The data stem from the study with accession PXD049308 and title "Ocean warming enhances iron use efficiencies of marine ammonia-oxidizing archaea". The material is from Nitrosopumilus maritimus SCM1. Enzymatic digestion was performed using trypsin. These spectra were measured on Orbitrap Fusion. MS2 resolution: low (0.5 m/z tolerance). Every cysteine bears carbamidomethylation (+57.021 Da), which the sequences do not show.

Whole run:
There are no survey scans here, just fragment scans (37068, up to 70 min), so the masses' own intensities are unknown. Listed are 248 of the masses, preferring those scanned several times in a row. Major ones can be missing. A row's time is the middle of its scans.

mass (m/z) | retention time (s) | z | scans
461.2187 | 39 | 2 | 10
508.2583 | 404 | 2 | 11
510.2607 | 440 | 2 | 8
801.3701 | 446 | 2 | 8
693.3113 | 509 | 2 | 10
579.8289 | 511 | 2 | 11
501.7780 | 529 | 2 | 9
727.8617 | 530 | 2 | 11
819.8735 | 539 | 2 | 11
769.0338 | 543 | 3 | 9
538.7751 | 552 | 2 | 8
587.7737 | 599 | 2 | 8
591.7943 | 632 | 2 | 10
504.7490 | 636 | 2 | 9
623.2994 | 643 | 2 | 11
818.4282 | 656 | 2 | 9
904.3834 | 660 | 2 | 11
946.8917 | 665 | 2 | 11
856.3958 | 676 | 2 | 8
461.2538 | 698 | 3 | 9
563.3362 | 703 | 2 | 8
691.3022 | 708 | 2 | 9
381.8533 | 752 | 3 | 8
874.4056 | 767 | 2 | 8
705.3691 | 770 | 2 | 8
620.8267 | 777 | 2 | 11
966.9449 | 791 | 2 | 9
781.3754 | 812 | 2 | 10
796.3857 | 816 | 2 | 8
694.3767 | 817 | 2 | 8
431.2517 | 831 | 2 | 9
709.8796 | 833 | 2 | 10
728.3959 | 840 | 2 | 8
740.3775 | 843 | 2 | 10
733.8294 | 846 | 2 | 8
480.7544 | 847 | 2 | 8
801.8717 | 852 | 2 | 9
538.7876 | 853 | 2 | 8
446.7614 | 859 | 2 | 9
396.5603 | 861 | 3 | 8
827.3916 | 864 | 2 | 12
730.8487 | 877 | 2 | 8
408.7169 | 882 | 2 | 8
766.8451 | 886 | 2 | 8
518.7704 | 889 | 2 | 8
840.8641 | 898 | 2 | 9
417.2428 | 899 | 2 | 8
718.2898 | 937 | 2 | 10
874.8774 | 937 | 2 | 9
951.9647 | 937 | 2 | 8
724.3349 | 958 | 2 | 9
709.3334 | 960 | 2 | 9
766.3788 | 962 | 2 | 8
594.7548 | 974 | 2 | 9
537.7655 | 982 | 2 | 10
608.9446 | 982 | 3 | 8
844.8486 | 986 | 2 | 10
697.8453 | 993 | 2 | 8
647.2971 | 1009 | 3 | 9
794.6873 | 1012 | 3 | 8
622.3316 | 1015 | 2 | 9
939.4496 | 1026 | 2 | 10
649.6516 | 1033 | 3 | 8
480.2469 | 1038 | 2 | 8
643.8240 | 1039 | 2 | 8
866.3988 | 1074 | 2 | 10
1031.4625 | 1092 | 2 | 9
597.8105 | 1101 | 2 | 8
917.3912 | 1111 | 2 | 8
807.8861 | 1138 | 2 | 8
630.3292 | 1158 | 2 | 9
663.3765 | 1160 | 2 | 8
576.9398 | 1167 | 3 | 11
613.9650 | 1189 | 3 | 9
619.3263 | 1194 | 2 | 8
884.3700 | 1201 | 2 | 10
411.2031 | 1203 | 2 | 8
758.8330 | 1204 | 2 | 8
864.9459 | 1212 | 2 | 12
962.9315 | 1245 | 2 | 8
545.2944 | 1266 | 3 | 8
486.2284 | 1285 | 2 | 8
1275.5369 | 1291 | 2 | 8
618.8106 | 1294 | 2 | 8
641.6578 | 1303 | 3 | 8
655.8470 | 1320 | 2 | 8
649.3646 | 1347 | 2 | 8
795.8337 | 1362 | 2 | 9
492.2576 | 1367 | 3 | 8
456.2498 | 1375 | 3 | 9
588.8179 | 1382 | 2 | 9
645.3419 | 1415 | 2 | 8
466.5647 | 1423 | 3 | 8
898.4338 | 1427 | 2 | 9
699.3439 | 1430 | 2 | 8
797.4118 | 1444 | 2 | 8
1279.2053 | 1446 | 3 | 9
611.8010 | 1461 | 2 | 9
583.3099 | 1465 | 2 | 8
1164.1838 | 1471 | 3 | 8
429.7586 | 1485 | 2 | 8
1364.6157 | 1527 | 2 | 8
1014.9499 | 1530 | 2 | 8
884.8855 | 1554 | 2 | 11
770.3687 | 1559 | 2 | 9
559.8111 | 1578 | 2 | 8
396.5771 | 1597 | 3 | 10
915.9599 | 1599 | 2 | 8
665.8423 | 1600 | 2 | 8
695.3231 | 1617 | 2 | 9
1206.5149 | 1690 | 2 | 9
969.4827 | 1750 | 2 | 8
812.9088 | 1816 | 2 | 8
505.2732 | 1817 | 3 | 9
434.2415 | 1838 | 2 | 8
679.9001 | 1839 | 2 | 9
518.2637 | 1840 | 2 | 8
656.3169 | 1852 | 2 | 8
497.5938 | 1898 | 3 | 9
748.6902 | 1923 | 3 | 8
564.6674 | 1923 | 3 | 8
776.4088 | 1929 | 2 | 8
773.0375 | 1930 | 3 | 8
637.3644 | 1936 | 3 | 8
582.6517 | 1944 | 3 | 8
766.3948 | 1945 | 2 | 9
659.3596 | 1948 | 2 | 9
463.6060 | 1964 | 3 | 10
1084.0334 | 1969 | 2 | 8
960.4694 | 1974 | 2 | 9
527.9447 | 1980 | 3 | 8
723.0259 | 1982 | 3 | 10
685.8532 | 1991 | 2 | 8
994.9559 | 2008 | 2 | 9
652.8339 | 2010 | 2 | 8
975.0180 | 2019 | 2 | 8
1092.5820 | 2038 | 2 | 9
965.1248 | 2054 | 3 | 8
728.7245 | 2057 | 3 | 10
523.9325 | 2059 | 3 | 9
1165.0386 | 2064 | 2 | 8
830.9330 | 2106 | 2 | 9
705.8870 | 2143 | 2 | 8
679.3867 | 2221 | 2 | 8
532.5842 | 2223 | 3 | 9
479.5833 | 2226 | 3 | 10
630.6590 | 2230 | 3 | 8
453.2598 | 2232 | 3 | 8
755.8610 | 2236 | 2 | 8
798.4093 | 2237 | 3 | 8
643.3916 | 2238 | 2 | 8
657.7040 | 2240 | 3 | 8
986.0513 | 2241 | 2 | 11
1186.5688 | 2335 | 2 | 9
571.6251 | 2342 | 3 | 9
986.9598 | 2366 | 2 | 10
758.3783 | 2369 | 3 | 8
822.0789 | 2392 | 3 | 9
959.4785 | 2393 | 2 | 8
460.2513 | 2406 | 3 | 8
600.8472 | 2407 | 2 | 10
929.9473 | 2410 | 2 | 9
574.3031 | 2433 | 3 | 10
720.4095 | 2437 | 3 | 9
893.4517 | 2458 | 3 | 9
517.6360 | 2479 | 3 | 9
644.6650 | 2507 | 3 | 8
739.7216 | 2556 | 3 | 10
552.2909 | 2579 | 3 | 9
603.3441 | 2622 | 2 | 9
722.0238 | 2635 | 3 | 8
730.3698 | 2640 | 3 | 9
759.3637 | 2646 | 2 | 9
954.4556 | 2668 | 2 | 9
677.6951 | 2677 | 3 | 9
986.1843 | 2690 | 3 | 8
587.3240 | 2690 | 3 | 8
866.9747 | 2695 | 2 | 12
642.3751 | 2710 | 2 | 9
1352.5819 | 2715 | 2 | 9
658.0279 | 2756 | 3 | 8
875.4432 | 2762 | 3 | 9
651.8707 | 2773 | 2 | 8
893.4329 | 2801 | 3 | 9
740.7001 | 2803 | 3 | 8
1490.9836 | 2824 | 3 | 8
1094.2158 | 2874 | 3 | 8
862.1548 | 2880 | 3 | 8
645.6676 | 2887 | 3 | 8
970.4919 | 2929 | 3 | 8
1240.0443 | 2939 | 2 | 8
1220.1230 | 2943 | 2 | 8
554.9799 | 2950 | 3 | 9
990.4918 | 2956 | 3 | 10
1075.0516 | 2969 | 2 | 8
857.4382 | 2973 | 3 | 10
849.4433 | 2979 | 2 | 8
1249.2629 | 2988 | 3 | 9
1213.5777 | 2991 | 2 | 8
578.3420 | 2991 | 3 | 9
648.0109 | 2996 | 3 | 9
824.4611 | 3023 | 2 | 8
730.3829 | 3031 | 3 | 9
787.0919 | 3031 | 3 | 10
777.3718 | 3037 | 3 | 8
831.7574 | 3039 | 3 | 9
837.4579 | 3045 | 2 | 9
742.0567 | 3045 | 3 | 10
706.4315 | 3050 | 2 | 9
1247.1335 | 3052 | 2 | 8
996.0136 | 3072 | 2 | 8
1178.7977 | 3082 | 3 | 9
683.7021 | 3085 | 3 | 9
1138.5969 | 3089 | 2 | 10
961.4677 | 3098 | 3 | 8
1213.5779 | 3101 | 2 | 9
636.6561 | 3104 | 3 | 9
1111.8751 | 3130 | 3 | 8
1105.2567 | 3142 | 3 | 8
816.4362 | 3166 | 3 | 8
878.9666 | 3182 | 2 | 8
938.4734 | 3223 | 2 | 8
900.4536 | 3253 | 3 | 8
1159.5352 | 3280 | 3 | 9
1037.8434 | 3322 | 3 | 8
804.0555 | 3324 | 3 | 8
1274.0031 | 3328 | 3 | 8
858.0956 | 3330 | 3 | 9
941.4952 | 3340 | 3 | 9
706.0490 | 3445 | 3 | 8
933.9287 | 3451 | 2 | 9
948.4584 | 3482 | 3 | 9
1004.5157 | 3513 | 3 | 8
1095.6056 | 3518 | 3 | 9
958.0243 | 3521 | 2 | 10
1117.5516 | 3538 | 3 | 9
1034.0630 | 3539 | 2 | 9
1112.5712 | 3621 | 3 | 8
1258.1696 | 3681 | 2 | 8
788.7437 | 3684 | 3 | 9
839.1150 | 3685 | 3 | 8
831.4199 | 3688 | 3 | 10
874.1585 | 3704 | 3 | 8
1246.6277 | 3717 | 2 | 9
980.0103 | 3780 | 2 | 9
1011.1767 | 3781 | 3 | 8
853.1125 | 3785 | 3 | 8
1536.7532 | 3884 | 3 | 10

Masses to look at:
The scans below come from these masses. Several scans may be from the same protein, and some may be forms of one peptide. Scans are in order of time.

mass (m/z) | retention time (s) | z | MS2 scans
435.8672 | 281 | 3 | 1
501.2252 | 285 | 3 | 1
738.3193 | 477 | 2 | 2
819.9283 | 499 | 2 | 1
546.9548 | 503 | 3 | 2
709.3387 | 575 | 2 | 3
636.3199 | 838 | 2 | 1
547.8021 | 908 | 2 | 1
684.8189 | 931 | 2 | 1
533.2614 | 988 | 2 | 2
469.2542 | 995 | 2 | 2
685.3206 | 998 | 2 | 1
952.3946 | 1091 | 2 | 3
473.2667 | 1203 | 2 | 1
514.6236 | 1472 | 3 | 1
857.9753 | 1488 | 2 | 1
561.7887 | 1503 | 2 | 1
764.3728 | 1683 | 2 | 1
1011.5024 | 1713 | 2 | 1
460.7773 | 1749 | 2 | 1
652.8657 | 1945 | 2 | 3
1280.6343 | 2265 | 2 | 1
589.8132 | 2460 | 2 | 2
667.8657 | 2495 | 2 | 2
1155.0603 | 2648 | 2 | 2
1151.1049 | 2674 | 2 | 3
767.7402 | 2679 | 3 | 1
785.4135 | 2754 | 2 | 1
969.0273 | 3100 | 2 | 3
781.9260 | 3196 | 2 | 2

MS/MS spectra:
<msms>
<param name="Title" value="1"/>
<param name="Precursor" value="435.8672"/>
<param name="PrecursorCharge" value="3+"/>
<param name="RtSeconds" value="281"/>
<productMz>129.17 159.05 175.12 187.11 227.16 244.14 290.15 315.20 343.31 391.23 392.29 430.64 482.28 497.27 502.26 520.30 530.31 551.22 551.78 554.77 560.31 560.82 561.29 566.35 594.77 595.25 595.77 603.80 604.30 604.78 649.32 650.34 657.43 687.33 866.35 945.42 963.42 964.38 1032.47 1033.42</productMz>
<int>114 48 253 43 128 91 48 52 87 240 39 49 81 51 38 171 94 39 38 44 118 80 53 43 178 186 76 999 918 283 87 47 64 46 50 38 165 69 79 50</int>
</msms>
Shortlist:
1. VSRPGCEETDR, secure, 99%
Peak labels: 175.12 = y1; 187.11 = b2; 290.15 = y2; 315.20 = a3; 343.31 = b3; 391.23 = y3; 392.29 = y3 isotope; 482.28 = y8(2+); 497.27 = b5; 502.26 = y4-H2O; 520.30 = y4; 560.31 = y9(2+); 566.35 = b10(2+); 594.77 = y10-H2O(2+); 603.80 = y10(2+); 649.32 = y5; 650.34 = y5 isotope; 657.43 = b6; 866.35 = y7; 945.42 = y8-H2O; 963.42 = y8; 964.38 = y8 isotope

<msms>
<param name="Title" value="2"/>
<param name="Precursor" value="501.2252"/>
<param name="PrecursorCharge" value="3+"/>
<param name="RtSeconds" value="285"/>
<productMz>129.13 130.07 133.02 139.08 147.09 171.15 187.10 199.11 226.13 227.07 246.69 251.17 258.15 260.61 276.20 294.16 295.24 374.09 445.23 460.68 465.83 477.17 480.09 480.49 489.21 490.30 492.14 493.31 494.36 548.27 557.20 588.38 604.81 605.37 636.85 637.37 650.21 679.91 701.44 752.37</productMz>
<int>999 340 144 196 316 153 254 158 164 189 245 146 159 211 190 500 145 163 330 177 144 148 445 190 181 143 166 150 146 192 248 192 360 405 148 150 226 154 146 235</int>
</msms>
Shortlist:
1. RHPEM(ox)DDSEIEK, secure, 99%
Peak labels: 129.13 = a1 or y1-H2O; 147.09 = y1; 258.15 = y2-H2O; 260.61 = b4(2+); 276.20 = y2; 294.16 = b2; 557.20 = b9(2+); 588.38 = y5-NH3; 604.81 = y10(2+); 605.37 = y5; 650.21 = b5-NH3

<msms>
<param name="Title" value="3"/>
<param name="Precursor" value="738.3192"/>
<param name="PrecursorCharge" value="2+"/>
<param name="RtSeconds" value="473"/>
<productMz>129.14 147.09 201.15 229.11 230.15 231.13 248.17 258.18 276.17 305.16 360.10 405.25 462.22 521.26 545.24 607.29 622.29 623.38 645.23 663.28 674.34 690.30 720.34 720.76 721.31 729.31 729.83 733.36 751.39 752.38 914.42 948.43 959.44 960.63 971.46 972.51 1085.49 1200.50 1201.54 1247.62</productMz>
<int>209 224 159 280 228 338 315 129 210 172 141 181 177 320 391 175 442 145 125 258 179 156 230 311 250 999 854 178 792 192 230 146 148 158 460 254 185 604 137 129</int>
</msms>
Shortlist:
1. QFDNGYETSESAK, secure, 99%
Peak labels: 129.14 = y1-H2O; 147.09 = y1; 201.15 = y2-NH3; 248.17 = a2; 258.18 = b2-H2O; 276.17 = b2; 305.16 = y3; 521.26 = y5; 545.24 = b5-NH3; 622.29 = y6; 623.38 = y6 isotope; 674.34 = y12(2+); 729.31 = p-H2O(2+); 733.36 = y7-H2O; 751.39 = y7; 752.38 = y7 isotope; 914.42 = y8; 971.46 = y9; 972.51 = y9 isotope; 1085.49 = y10; 1200.50 = y11; 1201.54 = y11 isotope

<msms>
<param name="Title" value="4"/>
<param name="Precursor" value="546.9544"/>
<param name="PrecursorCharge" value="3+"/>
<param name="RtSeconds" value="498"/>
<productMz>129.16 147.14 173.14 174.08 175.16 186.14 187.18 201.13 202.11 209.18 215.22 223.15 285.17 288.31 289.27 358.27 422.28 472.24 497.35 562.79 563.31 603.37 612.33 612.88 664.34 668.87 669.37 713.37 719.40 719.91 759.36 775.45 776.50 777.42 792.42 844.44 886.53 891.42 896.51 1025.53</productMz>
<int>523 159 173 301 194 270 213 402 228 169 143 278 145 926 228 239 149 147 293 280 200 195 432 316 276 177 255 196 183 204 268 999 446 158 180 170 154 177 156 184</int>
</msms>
Shortlist:
1. NSTIVVEHTSVNPNK, secure, 99%
Peak labels: 129.16 = y1-H2O; 147.14 = y1; 174.08 = a2; 285.17 = b3-H2O; 358.27 = y3; 472.24 = y4; 497.35 = b5-H2O; 562.79 = y10(2+); 603.37 = y11-H2O(2+); 612.33 = y11(2+); 668.87 = y12(2+); 719.40 = y13(2+); 759.36 = y7; 896.51 = y8; 1025.53 = y9

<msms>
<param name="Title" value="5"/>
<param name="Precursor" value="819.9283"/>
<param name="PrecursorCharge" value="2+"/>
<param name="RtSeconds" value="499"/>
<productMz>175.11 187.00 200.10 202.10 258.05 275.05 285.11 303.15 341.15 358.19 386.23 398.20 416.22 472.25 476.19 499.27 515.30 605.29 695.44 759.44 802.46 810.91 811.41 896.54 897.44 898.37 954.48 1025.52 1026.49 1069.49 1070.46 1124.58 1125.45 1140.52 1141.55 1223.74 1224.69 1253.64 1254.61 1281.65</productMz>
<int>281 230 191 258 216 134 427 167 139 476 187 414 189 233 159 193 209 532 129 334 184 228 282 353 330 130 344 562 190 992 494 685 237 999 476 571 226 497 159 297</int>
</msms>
Same neutral mass as scan 4, at another charge and at about the same time. Recurring here: scan 4's y3, y4, y7, y8 and y9.
Shortlist:
1. NSTIVVEHTSVNPNK, secure, 99%
Peak labels: 202.10 = b2; 275.05 = a3; 285.11 = b3-H2O; 303.15 = b3; 341.15 = y3-NH3; 358.19 = y3; 398.20 = b4-H2O; 416.22 = b4; 472.25 = y4; 515.30 = b5; 759.44 = y7; 810.91 = p-H2O(2+); 896.54 = y8; 1025.52 = y9; 1026.49 = y9 isotope; 1124.58 = y10; 1125.45 = y10 isotope; 1223.74 = y11; 1224.69 = y11 isotope; 1281.65 = b12

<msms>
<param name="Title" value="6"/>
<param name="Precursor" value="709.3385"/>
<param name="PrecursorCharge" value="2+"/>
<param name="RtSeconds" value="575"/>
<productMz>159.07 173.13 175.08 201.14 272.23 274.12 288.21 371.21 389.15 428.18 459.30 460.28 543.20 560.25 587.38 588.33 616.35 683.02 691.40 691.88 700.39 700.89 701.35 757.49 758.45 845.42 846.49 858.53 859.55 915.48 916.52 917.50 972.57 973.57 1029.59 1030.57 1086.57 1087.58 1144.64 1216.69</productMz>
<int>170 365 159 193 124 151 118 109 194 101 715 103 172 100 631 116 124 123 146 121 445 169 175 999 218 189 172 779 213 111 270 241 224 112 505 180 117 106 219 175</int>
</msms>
Shortlist:
1. TGDDGNTGLQGNLR, secure, 99%
Peak labels: 159.07 = b2; 175.08 = y1; 274.12 = b3; 288.21 = y2; 371.21 = b4-H2O; 389.15 = b4; 428.18 = b5-H2O; 459.30 = y4; 460.28 = y4 isotope; 543.20 = b6-NH3; 560.25 = b6; 587.38 = y5; 588.33 = y5 isotope; 757.49 = y7; 758.45 = y7 isotope; 858.53 = y8; 859.55 = y8 isotope; 972.57 = y9; 973.57 = y9 isotope; 1029.59 = y10; 1030.57 = y10 isotope; 1144.64 = y11

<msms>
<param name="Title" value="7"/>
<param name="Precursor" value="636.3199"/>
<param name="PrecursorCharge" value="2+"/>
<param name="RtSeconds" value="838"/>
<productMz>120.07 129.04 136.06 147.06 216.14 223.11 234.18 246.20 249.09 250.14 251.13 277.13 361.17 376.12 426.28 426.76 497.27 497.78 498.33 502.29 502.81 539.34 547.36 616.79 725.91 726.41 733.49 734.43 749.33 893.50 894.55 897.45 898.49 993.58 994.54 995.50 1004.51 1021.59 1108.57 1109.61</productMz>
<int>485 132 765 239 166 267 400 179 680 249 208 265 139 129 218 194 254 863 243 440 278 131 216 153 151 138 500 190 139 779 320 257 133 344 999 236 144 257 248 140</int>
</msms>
Shortlist:
1. YSQCVSTLVSK, secure, 99%
Peak labels: 129.04 = y1-H2O; 147.06 = y1; 216.14 = y2-H2O; 223.11 = a2; 234.18 = y2; 251.13 = b2; 361.17 = b3-H2O; 502.29 = y9-H2O(2+); 539.34 = b4; 547.36 = y5; 733.49 = y7; 734.43 = y7 isotope; 893.50 = y8; 894.55 = y8 isotope; 1004.51 = y9-NH3; 1021.59 = y9; 1108.57 = y10; 1109.61 = y10 isotope

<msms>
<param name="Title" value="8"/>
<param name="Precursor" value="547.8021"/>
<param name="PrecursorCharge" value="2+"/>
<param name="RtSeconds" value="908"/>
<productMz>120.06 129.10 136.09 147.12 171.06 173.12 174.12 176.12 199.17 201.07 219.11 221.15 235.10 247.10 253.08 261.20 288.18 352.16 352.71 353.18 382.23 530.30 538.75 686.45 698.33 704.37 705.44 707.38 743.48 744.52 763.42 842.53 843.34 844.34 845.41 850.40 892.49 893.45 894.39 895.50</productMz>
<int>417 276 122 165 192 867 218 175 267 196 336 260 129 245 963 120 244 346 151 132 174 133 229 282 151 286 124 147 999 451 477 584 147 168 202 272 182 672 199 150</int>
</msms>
Shortlist:
1. DHVGPTSILR, probable, 90%
Peak labels: 235.10 = b2-H2O; 253.08 = b2; 288.18 = y2; 352.16 = b3; 538.75 = p-H2O(2+); 686.45 = y6; 743.48 = y7; 744.52 = y7 isotope; 842.53 = y8; 843.34 = y8 isotope; 892.49 = a9

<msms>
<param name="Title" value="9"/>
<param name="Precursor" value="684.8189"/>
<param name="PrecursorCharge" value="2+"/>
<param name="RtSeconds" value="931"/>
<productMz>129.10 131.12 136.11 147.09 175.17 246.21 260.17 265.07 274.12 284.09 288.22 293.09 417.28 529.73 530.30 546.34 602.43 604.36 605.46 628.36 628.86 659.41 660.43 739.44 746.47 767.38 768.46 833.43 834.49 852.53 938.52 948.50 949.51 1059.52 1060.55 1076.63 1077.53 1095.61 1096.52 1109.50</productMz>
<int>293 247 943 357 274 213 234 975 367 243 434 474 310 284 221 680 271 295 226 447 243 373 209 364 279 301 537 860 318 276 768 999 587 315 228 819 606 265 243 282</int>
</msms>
Shortlist:
1. YEQDSSLEEIR, secure, 99%
Peak labels: 175.17 = y1; 265.07 = a2; 288.22 = y2; 293.09 = b2; 417.28 = y3; 546.34 = y4; 659.41 = y5; 660.43 = y5 isotope; 746.47 = y6; 833.43 = y7; 834.49 = y7 isotope; 948.50 = y8; 949.51 = y8 isotope; 1076.63 = y9; 1077.53 = y9 isotope

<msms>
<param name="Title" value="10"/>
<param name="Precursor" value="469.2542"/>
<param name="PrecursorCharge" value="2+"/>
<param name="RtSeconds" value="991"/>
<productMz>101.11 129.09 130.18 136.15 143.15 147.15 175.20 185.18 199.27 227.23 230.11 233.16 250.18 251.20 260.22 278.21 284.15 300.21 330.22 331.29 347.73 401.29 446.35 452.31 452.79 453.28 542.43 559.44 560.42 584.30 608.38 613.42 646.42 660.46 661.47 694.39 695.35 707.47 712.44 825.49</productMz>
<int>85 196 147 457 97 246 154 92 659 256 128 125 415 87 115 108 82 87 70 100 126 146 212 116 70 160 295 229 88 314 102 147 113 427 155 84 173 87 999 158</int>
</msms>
Shortlist:
1. NYTIDAIK, secure, 99%
Peak labels: 129.09 = y1-H2O; 136.15 = imm Y; 147.15 = y1; 250.18 = a2; 260.22 = y2; 278.21 = b2; 330.22 = y6(2+); 331.29 = y3; 446.35 = y4; 542.43 = y5-NH3; 559.44 = y5; 560.42 = y5 isotope; 660.46 = y6; 661.47 = y6 isotope

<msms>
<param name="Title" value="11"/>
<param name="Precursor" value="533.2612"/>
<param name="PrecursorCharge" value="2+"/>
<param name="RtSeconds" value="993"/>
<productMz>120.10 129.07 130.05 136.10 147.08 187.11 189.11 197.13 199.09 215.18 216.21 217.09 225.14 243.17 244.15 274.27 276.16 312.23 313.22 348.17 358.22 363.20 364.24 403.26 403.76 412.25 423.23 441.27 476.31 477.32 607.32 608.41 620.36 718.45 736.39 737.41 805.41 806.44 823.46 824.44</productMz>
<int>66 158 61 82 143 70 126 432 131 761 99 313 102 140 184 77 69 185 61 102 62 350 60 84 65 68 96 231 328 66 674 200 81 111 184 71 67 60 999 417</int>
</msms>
Shortlist:
1. EISEMLSEK, secure, 99%
Peak labels: 129.07 = y1-H2O; 147.08 = y1; 215.18 = a2; 225.14 = b2-H2O; 243.17 = b2; 276.16 = y2; 312.23 = b3-H2O; 363.20 = y3; 364.24 = y3 isotope; 403.26 = y7-H2O(2+); 412.25 = y7(2+); 441.27 = b4-H2O; 476.31 = y4; 477.32 = y4 isotope; 607.32 = y5; 608.41 = y5 isotope; 718.45 = y6-H2O; 736.39 = y6; 737.41 = y6 isotope; 805.41 = y7-H2O; 823.46 = y7; 824.44 = y7 isotope

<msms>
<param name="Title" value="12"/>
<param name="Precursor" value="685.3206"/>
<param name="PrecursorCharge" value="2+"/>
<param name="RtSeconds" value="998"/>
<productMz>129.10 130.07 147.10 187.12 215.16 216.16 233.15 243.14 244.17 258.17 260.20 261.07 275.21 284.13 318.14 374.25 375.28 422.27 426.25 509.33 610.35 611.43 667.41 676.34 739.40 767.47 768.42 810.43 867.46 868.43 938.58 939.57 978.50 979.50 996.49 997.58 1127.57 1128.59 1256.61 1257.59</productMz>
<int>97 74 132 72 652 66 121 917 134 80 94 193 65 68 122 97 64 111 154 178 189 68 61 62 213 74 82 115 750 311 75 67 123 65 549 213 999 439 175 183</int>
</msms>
Shortlist:
1. IEMEGAETSFQK, secure, 99%
Peak labels: 129.10 = y1-H2O; 147.10 = y1; 215.16 = a2; 243.14 = b2; 258.17 = y2-NH3; 275.21 = y2; 374.25 = b3; 422.27 = y3; 509.33 = y4; 610.35 = y5; 611.43 = y5 isotope; 676.34 = p-H2O(2+); 739.40 = y6; 810.43 = y7; 867.46 = y8; 868.43 = y8 isotope; 978.50 = y9-H2O; 996.49 = y9; 997.58 = y9 isotope; 1127.57 = y10; 1128.59 = y10 isotope; 1256.61 = y11

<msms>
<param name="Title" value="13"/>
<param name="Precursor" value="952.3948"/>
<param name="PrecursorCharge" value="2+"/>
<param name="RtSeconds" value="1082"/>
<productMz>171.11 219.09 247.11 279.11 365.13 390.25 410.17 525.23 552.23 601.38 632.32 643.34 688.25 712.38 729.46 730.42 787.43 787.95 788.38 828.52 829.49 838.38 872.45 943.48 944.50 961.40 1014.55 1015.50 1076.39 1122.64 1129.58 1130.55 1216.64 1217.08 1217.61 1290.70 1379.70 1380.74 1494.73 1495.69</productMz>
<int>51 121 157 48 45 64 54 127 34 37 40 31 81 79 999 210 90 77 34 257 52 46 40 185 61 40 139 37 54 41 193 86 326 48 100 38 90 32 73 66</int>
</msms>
Shortlist:
1. DMYDYSDADVPNQNTR, secure, 99%
Peak labels: 219.09 = a2; 247.11 = b2; 390.25 = y3; 410.17 = b3; 525.23 = b4; 632.32 = y5; 688.25 = b5; 712.38 = y6-NH3; 729.46 = y6; 730.42 = y6 isotope; 828.52 = y7; 872.45 = b7-H2O; 961.40 = b8; 1014.55 = y9; 1015.50 = y9 isotope; 1076.39 = b9; 1129.58 = y10; 1130.55 = y10 isotope; 1216.64 = y11; 1379.70 = y12; 1380.74 = y12 isotope; 1494.73 = y13; 1495.69 = y13 isotope

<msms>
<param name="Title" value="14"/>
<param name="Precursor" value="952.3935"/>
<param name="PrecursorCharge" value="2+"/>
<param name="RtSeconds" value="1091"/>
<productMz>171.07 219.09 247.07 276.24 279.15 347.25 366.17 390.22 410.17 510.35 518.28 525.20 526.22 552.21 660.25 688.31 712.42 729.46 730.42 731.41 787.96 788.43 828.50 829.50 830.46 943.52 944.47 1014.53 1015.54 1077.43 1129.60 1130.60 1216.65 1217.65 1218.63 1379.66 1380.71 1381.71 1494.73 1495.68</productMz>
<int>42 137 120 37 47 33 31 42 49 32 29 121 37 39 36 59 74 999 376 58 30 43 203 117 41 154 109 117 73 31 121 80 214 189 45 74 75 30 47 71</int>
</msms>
The same precursor as scan 13 and at about the same time. Recurring here: scan 13's y3, y6, y7, y9, y10, y11, y12 and y13.
Shortlist:
1. DMYDYSDADVPNQNTR, secure, 99%
Peak labels: 219.09 = a2; 247.07 = b2; 276.24 = y2; 390.22 = y3; 410.17 = b3; 518.28 = y4; 525.20 = b4; 526.22 = b4 isotope; 660.25 = a5; 688.31 = b5; 712.42 = y6-NH3; 729.46 = y6; 730.42 = y6 isotope; 828.50 = y7; 829.50 = y7 isotope; 943.52 = y8; 944.47 = y8 isotope; 1014.53 = y9; 1015.54 = y9 isotope; 1129.60 = y10; 1130.60 = y10 isotope; 1216.65 = y11; 1217.65 = y11 isotope; 1379.66 = y12; 1380.71 = y12 isotope; 1494.73 = y13

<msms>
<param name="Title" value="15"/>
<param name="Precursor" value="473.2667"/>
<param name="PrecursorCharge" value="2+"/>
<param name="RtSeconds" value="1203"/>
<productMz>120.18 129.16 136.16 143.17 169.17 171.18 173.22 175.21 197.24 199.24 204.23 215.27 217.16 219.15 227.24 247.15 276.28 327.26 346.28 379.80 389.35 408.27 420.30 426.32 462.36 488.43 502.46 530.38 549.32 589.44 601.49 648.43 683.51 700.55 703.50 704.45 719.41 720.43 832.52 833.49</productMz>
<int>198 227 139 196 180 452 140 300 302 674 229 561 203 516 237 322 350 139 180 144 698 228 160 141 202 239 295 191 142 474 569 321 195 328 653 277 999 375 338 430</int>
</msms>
Shortlist:
1. ILGLETDGK, secure, 99%
Peak labels: 129.16 = y1-H2O; 199.24 = a2; 204.23 = y2; 227.24 = b2; 420.30 = y4; 549.32 = y5; 719.41 = y7; 720.43 = y7 isotope; 832.52 = y8

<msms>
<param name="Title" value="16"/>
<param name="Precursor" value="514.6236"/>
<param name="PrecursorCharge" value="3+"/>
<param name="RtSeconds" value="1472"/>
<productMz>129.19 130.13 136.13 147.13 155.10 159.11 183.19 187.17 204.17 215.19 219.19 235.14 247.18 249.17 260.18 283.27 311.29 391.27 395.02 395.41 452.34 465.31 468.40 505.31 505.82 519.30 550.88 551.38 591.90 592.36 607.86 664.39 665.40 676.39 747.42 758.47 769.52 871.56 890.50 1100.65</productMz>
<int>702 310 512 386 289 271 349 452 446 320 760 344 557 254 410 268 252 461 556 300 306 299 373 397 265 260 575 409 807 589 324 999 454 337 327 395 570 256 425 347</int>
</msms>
Shortlist:
1. ITLNPLSEEEIRK, probable, 90%
Peak labels: 129.19 = y1-H2O; 147.13 = y1; 187.17 = a2; 215.19 = b2; 311.29 = b3-NH3; 550.88 = y9(2+); 607.86 = y10(2+); 664.39 = y11(2+); 890.50 = y7; 1100.65 = y9

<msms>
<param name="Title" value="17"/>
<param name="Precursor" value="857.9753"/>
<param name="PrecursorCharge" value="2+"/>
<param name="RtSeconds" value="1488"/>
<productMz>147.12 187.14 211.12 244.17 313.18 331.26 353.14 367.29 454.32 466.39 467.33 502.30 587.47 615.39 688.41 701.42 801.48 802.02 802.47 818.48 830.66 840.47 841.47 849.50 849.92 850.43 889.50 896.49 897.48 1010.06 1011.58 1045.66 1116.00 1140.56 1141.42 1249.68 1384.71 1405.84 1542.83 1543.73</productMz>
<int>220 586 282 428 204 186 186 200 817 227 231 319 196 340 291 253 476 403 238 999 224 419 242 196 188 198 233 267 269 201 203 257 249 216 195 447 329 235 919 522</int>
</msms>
Shortlist:
1. IPVGVGFGVSTPDDVKK, secure, 99%
Peak labels: 147.12 = y1; 211.12 = b2; 367.29 = b4; 466.39 = b5; 701.42 = y6; 801.48 = y16(2+); 802.47 = y7; 889.50 = y8; 1045.66 = y10; 1249.68 = y12; 1405.84 = y14

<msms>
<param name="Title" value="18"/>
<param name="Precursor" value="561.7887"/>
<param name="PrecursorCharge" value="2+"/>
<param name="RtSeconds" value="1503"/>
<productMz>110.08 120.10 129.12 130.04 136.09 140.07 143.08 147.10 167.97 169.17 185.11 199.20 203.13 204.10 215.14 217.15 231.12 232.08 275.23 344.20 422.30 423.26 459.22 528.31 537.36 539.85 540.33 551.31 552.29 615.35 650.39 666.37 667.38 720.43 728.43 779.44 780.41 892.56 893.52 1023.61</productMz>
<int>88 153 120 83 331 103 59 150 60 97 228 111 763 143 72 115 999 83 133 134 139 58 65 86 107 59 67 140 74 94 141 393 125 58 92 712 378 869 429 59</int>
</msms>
Shortlist:
1. TEIIDEFGAK, probable, 95%
Peak labels: 120.10 = imm F; 129.12 = y1-H2O; 147.10 = y1; 203.13 = a2; 231.12 = b2; 275.23 = y3; 344.20 = b3; 422.30 = y4; 551.31 = y5; 666.37 = y6; 667.38 = y6 isotope; 779.44 = y7; 780.41 = y7 isotope; 892.56 = y8; 893.52 = y8 isotope

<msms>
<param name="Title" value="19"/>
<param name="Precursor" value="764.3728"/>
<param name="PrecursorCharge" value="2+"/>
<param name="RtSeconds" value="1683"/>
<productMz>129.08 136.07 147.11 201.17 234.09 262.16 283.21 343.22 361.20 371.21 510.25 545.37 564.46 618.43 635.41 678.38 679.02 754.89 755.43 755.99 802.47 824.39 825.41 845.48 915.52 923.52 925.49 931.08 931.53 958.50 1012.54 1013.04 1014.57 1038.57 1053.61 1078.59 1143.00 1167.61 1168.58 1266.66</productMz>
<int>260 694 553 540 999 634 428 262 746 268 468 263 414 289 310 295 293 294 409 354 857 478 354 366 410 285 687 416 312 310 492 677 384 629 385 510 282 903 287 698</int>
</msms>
Shortlist:
1. NFVEITGQETFDK, secure, 99%
Peak labels: 129.08 = y1-H2O; 147.11 = y1; 234.09 = a2; 262.16 = y2 or b2; 343.22 = b3-H2O; 361.20 = b3; 510.25 = y4; 755.43 = p-H2O(2+); 824.39 = y7; 925.49 = y8; 1038.57 = y9; 1167.61 = y10; 1168.58 = y10 isotope; 1266.66 = y11

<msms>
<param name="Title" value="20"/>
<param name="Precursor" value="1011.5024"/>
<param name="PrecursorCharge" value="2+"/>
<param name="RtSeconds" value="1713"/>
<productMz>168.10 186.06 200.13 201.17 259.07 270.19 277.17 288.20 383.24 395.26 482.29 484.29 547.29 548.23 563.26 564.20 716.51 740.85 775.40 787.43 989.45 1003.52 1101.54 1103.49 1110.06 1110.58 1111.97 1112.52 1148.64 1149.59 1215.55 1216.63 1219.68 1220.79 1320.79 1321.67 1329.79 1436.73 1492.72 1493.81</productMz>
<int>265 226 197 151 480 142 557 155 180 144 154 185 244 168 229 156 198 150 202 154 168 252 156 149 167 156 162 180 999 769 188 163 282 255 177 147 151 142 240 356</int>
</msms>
Shortlist:
1. SLSLEGDTAPYIQYTHAR, secure, 99%
Peak labels: 201.17 = b2; 270.19 = b3-H2O; 288.20 = b3; 383.24 = y3 or b4-H2O; 484.29 = y4; 775.40 = y6; 1148.64 = y9; 1149.59 = y9 isotope; 1219.68 = y10; 1220.79 = y10 isotope; 1320.79 = y11; 1321.67 = y11 isotope; 1492.72 = y13

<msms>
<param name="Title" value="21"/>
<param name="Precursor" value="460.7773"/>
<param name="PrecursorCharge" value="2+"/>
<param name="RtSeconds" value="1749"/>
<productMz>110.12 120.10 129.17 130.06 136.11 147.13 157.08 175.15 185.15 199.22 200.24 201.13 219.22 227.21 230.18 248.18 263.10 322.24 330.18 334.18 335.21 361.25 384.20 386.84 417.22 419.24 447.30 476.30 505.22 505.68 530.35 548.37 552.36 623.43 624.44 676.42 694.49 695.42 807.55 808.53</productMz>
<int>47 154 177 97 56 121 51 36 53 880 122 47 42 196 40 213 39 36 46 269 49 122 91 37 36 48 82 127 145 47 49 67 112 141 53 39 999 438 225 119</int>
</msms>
Shortlist:
1. IIAFDLTK, secure, 99%
Peak labels: 120.10 = imm F; 129.17 = y1-H2O; 147.13 = y1; 199.22 = a2; 227.21 = b2; 230.18 = y2-H2O; 248.18 = y2; 361.25 = y3; 417.22 = a4; 476.30 = y4; 623.43 = y5; 624.44 = y5 isotope; 676.42 = y6-H2O; 694.49 = y6; 695.42 = y6 isotope; 807.55 = y7; 808.53 = y7 isotope

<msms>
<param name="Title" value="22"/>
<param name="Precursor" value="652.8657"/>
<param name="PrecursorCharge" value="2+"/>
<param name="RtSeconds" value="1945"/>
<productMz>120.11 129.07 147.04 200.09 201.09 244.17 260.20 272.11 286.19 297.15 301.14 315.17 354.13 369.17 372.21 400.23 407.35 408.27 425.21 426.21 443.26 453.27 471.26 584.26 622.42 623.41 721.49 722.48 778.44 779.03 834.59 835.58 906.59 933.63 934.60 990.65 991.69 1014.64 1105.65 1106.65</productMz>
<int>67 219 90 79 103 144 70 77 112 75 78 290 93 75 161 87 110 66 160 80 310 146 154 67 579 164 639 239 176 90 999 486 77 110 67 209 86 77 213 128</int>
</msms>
Shortlist:
1. AGADGVIVGSAFLK, secure, 99%
Peak labels: 120.11 = imm F; 129.07 = b2; 147.04 = y1; 200.09 = b3; 260.20 = y2; 297.15 = b4-H2O; 315.17 = b4; 354.13 = b5-H2O; 372.21 = b5; 407.35 = y3; 443.26 = a6; 453.27 = b6-H2O; 471.26 = b6; 584.26 = b7; 622.42 = y6; 623.41 = y6 isotope; 721.49 = y7; 834.59 = y8; 835.58 = y8 isotope; 933.63 = y9; 934.60 = y9 isotope; 990.65 = y10; 991.69 = y10 isotope; 1105.65 = y11; 1106.65 = y11 isotope

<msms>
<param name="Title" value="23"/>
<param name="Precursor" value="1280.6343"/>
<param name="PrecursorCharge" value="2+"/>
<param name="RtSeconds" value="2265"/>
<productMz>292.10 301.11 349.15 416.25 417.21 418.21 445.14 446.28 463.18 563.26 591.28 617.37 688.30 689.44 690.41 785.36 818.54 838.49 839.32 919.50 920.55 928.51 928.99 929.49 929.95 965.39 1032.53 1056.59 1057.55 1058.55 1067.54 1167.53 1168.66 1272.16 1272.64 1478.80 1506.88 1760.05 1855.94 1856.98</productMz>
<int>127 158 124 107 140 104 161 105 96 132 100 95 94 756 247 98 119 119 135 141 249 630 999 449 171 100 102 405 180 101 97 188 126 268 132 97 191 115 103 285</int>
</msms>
Shortlist:
1. QYGIENPPNAGGGCLLTEPQFGIK, probable, 90%
Peak labels: 292.10 = b2; 349.15 = b3; 445.14 = b4-NH3; 563.26 = a5; 591.28 = b5; 688.30 = b6-NH3; 689.44 = y6; 690.41 = y6 isotope; 785.36 = b7-NH3; 818.54 = y7; 919.50 = y8; 928.51 = y18(2+); 1032.53 = y9; 1056.59 = a10; 1067.54 = b10-NH3; 1855.94 = y18

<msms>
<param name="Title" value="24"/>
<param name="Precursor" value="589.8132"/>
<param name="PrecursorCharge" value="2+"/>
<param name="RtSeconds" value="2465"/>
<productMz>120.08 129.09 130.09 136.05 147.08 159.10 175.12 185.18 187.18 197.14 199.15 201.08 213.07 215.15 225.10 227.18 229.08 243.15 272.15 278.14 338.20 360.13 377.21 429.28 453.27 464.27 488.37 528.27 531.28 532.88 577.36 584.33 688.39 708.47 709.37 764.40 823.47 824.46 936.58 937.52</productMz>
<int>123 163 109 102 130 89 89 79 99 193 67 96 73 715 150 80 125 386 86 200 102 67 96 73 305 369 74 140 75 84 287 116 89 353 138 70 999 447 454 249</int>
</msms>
Shortlist:
1. ELIDMISVMK, secure, 99%
Peak labels: 129.09 = y1-H2O; 147.08 = y1; 215.15 = a2; 225.10 = b2-H2O; 243.15 = b2; 278.14 = y2; 338.20 = b3-H2O; 360.13 = y3-NH3; 377.21 = y3; 453.27 = b4-H2O; 464.27 = y4; 577.36 = y5; 584.33 = b5-H2O; 708.47 = y6; 709.37 = y6 isotope; 823.47 = y7; 824.46 = y7 isotope; 936.58 = y8; 937.52 = y8 isotope

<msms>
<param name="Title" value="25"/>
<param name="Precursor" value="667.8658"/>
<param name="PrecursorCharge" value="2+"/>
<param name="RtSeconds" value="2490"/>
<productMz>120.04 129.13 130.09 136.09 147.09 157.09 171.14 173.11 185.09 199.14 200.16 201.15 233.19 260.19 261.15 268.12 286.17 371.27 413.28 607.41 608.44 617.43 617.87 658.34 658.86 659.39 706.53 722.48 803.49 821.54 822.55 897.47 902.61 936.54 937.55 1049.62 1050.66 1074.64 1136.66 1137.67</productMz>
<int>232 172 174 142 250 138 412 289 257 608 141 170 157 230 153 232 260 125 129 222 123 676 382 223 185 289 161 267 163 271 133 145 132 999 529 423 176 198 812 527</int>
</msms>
Shortlist:
1. TPSIDVDFSLLK, secure, 99%
Peak labels: 120.04 = imm F; 129.13 = y1-H2O; 130.09 = y1-NH3; 147.09 = y1; 171.14 = a2; 199.14 = b2; 260.19 = y2; 268.12 = b3-H2O; 286.17 = b3; 371.27 = a4; 607.41 = y5; 617.43 = y11(2+); 658.86 = p-H2O(2+); 722.48 = y6; 803.49 = y7-H2O; 821.54 = y7; 822.55 = y7 isotope; 936.54 = y8; 937.55 = y8 isotope; 1049.62 = y9; 1050.66 = y9 isotope; 1136.66 = y10; 1137.67 = y10 isotope

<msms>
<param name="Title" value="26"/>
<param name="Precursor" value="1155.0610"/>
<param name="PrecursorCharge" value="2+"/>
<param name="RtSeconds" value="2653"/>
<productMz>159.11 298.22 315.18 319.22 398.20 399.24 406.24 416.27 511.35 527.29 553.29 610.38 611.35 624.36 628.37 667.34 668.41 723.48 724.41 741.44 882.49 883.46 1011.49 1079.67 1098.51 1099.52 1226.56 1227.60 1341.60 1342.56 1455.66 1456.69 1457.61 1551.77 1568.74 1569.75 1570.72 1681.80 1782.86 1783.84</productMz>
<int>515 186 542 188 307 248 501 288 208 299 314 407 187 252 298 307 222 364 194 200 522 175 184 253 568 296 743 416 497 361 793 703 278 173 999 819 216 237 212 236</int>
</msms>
Shortlist:
1. VLWQTILNDGASESQNFSGDK, secure, 99%
Peak labels: 159.11 = imm W; 319.22 = y3; 399.24 = b3; 406.24 = y4; 527.29 = b4; 553.29 = y5; 610.38 = b5-H2O; 628.37 = b5; 667.34 = y6; 723.48 = b6-H2O; 741.44 = b6; 882.49 = y8; 883.46 = y8 isotope; 1011.49 = y9; 1098.51 = y10; 1099.52 = y10 isotope; 1226.56 = y12; 1227.60 = y12 isotope; 1341.60 = y13; 1342.56 = y13 isotope; 1455.66 = y14; 1456.69 = y14 isotope; 1551.77 = y15-NH3; 1568.74 = y15; 1569.75 = y15 isotope; 1681.80 = y16; 1782.86 = y17; 1783.84 = y17 isotope

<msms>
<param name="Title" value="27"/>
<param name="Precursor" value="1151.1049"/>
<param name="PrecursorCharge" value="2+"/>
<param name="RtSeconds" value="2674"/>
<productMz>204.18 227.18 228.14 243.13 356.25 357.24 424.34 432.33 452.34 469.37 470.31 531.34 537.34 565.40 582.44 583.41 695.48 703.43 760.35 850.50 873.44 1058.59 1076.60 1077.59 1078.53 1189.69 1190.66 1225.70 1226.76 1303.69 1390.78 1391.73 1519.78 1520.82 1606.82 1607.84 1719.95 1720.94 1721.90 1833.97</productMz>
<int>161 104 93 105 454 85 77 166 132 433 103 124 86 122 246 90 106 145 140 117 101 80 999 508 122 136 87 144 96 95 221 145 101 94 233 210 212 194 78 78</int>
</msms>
Shortlist:
1. LNQLILSESNLPEFGDVDIGK, secure, 99%
Peak labels: 204.18 = y2; 356.25 = b3; 357.24 = b3 isotope; 432.33 = y4; 452.34 = b4-NH3; 469.37 = b4; 470.31 = b4 isotope; 531.34 = y5; 565.40 = b5-NH3; 582.44 = b5; 583.41 = b5 isotope; 695.48 = b6; 703.43 = y7; 760.35 = y14(2+); 850.50 = y8; 1058.59 = y10-H2O; 1076.60 = y10; 1077.59 = y10 isotope; 1189.69 = y11; 1190.66 = y11 isotope; 1225.70 = b11; 1226.76 = b11 isotope; 1303.69 = y12; 1390.78 = y13; 1391.73 = y13 isotope; 1519.78 = y14; 1520.82 = y14 isotope; 1606.82 = y15; 1607.84 = y15 isotope; 1719.95 = y16; 1720.94 = y16 isotope

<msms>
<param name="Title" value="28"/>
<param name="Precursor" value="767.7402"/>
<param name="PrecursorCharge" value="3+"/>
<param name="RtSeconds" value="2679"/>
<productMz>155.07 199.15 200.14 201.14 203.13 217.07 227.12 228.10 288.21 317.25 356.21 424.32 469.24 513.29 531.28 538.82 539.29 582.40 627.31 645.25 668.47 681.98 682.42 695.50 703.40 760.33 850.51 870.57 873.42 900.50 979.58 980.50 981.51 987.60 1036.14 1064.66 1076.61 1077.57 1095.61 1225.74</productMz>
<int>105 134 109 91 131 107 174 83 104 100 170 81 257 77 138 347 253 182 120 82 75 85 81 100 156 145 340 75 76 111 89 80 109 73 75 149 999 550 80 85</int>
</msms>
The same neutral mass as scan 27, at another charge and at about the same time. The peaks in common include that scan's b5, b6, b11, y5, y7, y8, y10 and y14(2+).
Shortlist:
1. LNQLILSESNLPEFGDVDIGK, secure, 99%
Peak labels: 317.25 = y3; 356.21 = b3; 469.24 = b4; 513.29 = y5-H2O; 531.28 = y5; 538.82 = y10(2+); 582.40 = b5; 695.50 = b6; 703.40 = y7; 760.33 = y14(2+); 850.51 = y8; 979.58 = y9; 981.51 = b9-NH3; 1076.61 = y10; 1077.57 = y10 isotope; 1095.61 = b10-NH3; 1225.74 = b11

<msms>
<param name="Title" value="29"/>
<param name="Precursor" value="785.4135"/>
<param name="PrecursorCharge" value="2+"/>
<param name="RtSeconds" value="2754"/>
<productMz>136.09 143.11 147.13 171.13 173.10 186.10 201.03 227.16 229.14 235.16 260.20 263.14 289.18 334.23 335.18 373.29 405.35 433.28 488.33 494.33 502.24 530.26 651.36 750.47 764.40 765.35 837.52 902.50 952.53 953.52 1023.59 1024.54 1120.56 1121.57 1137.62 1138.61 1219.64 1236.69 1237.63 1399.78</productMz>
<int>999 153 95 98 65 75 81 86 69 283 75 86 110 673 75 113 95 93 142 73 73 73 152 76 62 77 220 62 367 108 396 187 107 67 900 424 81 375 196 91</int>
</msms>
Shortlist:
1. GLYVNADSVYDLLK, secure, 99%
Peak labels: 136.09 = imm Y; 143.11 = a2; 147.13 = y1; 171.13 = b2; 260.20 = y2; 334.23 = b3; 373.29 = y3; 405.35 = a4; 433.28 = b4; 488.33 = y4; 530.26 = b5-NH3; 651.36 = y5; 750.47 = y6; 837.52 = y7; 902.50 = b9-NH3; 952.53 = y8; 953.52 = y8 isotope; 1023.59 = y9; 1024.54 = y9 isotope; 1120.56 = y10-NH3; 1121.57 = y10-NH3 isotope; 1137.62 = y10; 1138.61 = y10 isotope; 1219.64 = y11-NH3; 1236.69 = y11; 1237.63 = y11 isotope; 1399.78 = y12

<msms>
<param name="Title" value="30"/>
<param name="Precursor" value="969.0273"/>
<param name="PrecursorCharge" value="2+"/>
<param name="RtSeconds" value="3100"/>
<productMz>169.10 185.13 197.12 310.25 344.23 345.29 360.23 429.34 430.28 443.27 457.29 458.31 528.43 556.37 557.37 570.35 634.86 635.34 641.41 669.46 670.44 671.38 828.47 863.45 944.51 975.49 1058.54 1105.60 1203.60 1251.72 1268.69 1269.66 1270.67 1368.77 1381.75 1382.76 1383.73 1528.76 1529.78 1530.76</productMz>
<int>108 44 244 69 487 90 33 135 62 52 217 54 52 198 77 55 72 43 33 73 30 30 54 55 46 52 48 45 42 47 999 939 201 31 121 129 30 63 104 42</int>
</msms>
Shortlist:
1. VLPVFIPINGSETEFFK, secure, 98%
Peak labels: 185.13 = a2; 310.25 = b3; 528.43 = a5; 556.37 = b5; 557.37 = b5 isotope; 570.35 = y4; 634.86 = y11(2+); 641.41 = a6; 669.46 = b6; 670.44 = b6 isotope; 671.38 = y5; 944.51 = y8; 975.49 = b9-H2O; 1058.54 = y9; 1251.72 = y11-NH3; 1268.69 = y11; 1269.66 = y11 isotope; 1381.75 = y12; 1382.76 = y12 isotope; 1528.76 = y13

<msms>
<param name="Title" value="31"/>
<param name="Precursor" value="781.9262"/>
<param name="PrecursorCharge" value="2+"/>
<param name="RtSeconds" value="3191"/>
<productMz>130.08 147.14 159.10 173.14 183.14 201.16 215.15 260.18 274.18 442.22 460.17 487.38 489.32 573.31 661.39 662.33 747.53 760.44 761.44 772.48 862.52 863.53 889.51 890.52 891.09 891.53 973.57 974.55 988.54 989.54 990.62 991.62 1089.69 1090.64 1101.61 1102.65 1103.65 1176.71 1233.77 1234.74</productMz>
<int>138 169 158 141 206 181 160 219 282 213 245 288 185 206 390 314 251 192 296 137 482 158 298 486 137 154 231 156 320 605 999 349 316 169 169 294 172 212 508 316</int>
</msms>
Shortlist:
1. LSEGSVQDFLNLLK, secure, 99%
Peak labels: 130.08 = y1-NH3; 147.14 = y1; 173.14 = a2; 183.14 = b2-H2O; 201.16 = b2; 260.18 = y2; 487.38 = y4; 573.31 = b6; 747.53 = y6; 862.52 = y7; 863.53 = y7 isotope; 973.57 = y8-NH3; 974.55 = y8-NH3 isotope; 990.62 = y8; 991.62 = y8 isotope; 1089.69 = y9; 1090.64 = y9 isotope; 1176.71 = y10; 1233.77 = y11; 1234.74 = y11 isotope

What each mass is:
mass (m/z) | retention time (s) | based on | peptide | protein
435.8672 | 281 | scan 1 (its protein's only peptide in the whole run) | VSRPGCEETDR | Blue (Type 1) copper domain protein (A9A3S7) (rests on one peptide)
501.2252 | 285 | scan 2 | RHPEM(ox)DDSEIEK | argS
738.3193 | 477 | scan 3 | QFDNGYETSESAK | NACHT domain-containing protein (A9A4R4)
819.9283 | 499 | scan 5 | NSTIVVEHTSVNPNK | argS
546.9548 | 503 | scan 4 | NSTIVVEHTSVNPNK | argS
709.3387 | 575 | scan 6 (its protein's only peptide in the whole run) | TGDDGNTGLQGNLR | ATP--cobalamin adenosyltransferase (A9A1B9) (rests on one peptide)
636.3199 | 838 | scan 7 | YSQCVSTLVSK | argS
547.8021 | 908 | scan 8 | DHVGPTSILR | tRNA (5-methylaminomethyl-2-thiouridylate)-methyltransferase (A9A2U4)
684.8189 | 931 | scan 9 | YEQDSSLEEIR | argS
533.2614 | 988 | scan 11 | EISEMLSEK | argS
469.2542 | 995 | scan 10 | NYTIDAIK | trpA
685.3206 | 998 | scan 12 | IEMEGAETSFQK | NACHT domain-containing protein (A9A4R4)
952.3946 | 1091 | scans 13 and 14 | DMYDYSDADVPNQNTR | NACHT domain-containing protein (A9A4R4)
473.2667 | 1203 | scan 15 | ILGLETDGK | argS
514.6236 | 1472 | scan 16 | ITLNPLSEEEIRK | NACHT domain-containing protein (A9A4R4)
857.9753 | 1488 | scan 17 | IPVGVGFGVSTPDDVKK | trpA
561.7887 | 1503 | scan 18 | TEIIDEFGAK | NACHT domain-containing protein (A9A4R4)
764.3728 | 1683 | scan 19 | NFVEITGQETFDK | NACHT domain-containing protein (A9A4R4)
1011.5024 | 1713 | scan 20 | SLSLEGDTAPYIQYTHAR | argS
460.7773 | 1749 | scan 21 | IIAFDLTK | argS
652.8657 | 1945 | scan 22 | AGADGVIVGSAFLK | trpA
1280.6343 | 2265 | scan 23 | QYGIENPPNAGGGCLLTEPQFGIK | tRNA (5-methylaminomethyl-2-thiouridylate)-methyltransferase (A9A2U4)
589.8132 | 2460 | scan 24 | ELIDMISVMK | NACHT domain-containing protein (A9A4R4)
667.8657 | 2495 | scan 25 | TPSIDVDFSLLK | argS
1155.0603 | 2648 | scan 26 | VLWQTILNDGASESQNFSGDK | argS
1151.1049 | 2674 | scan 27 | LNQLILSESNLPEFGDVDIGK | argS
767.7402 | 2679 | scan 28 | LNQLILSESNLPEFGDVDIGK | argS
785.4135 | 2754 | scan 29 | GLYVNADSVYDLLK | argS
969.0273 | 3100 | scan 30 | VLPVFIPINGSETEFFK | NACHT domain-containing protein (A9A4R4)
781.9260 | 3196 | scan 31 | LSEGSVQDFLNLLK | NACHT domain-containing protein (A9A4R4)

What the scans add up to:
- Scans 2, 4, 5, 7, 9, 11, 15, 20, 21, 25, 26, 27, 28 and 29: 12 peptides of Arginine--tRNA ligase (argS, A9A493). These scans cover residues 58-77, 95-130, 208-218, 353-373, 420-428, 437-450, 460-471, 493-518 and 529-540 of its 628 residues.
- Scans 3, 12, 13, 14, 16, 18, 19, 24, 30 and 31: 9 peptides of NACHT domain-containing protein (Nmar_1472, A9A4R4). These scans cover residues 37-46, 70-83, 109-120, 247-263, 357-369, 451-463, 578-590, 612-621 and 680-695 of its 821 residues.
- Scans 8 and 23: 2 peptides of tRNA (5-methylaminomethyl-2-thiouridylate)-methyltransferase (Nmar_1725, A9A2U4). These scans cover residues 190-213 and 273-282 of its 337 residues.
- Scans 10, 17 and 22: 3 peptides of Tryptophan synthase alpha chain (trpA, A9A2A1). These scans cover residues 189-196, 206-222 and 226-239 of its 268 residues.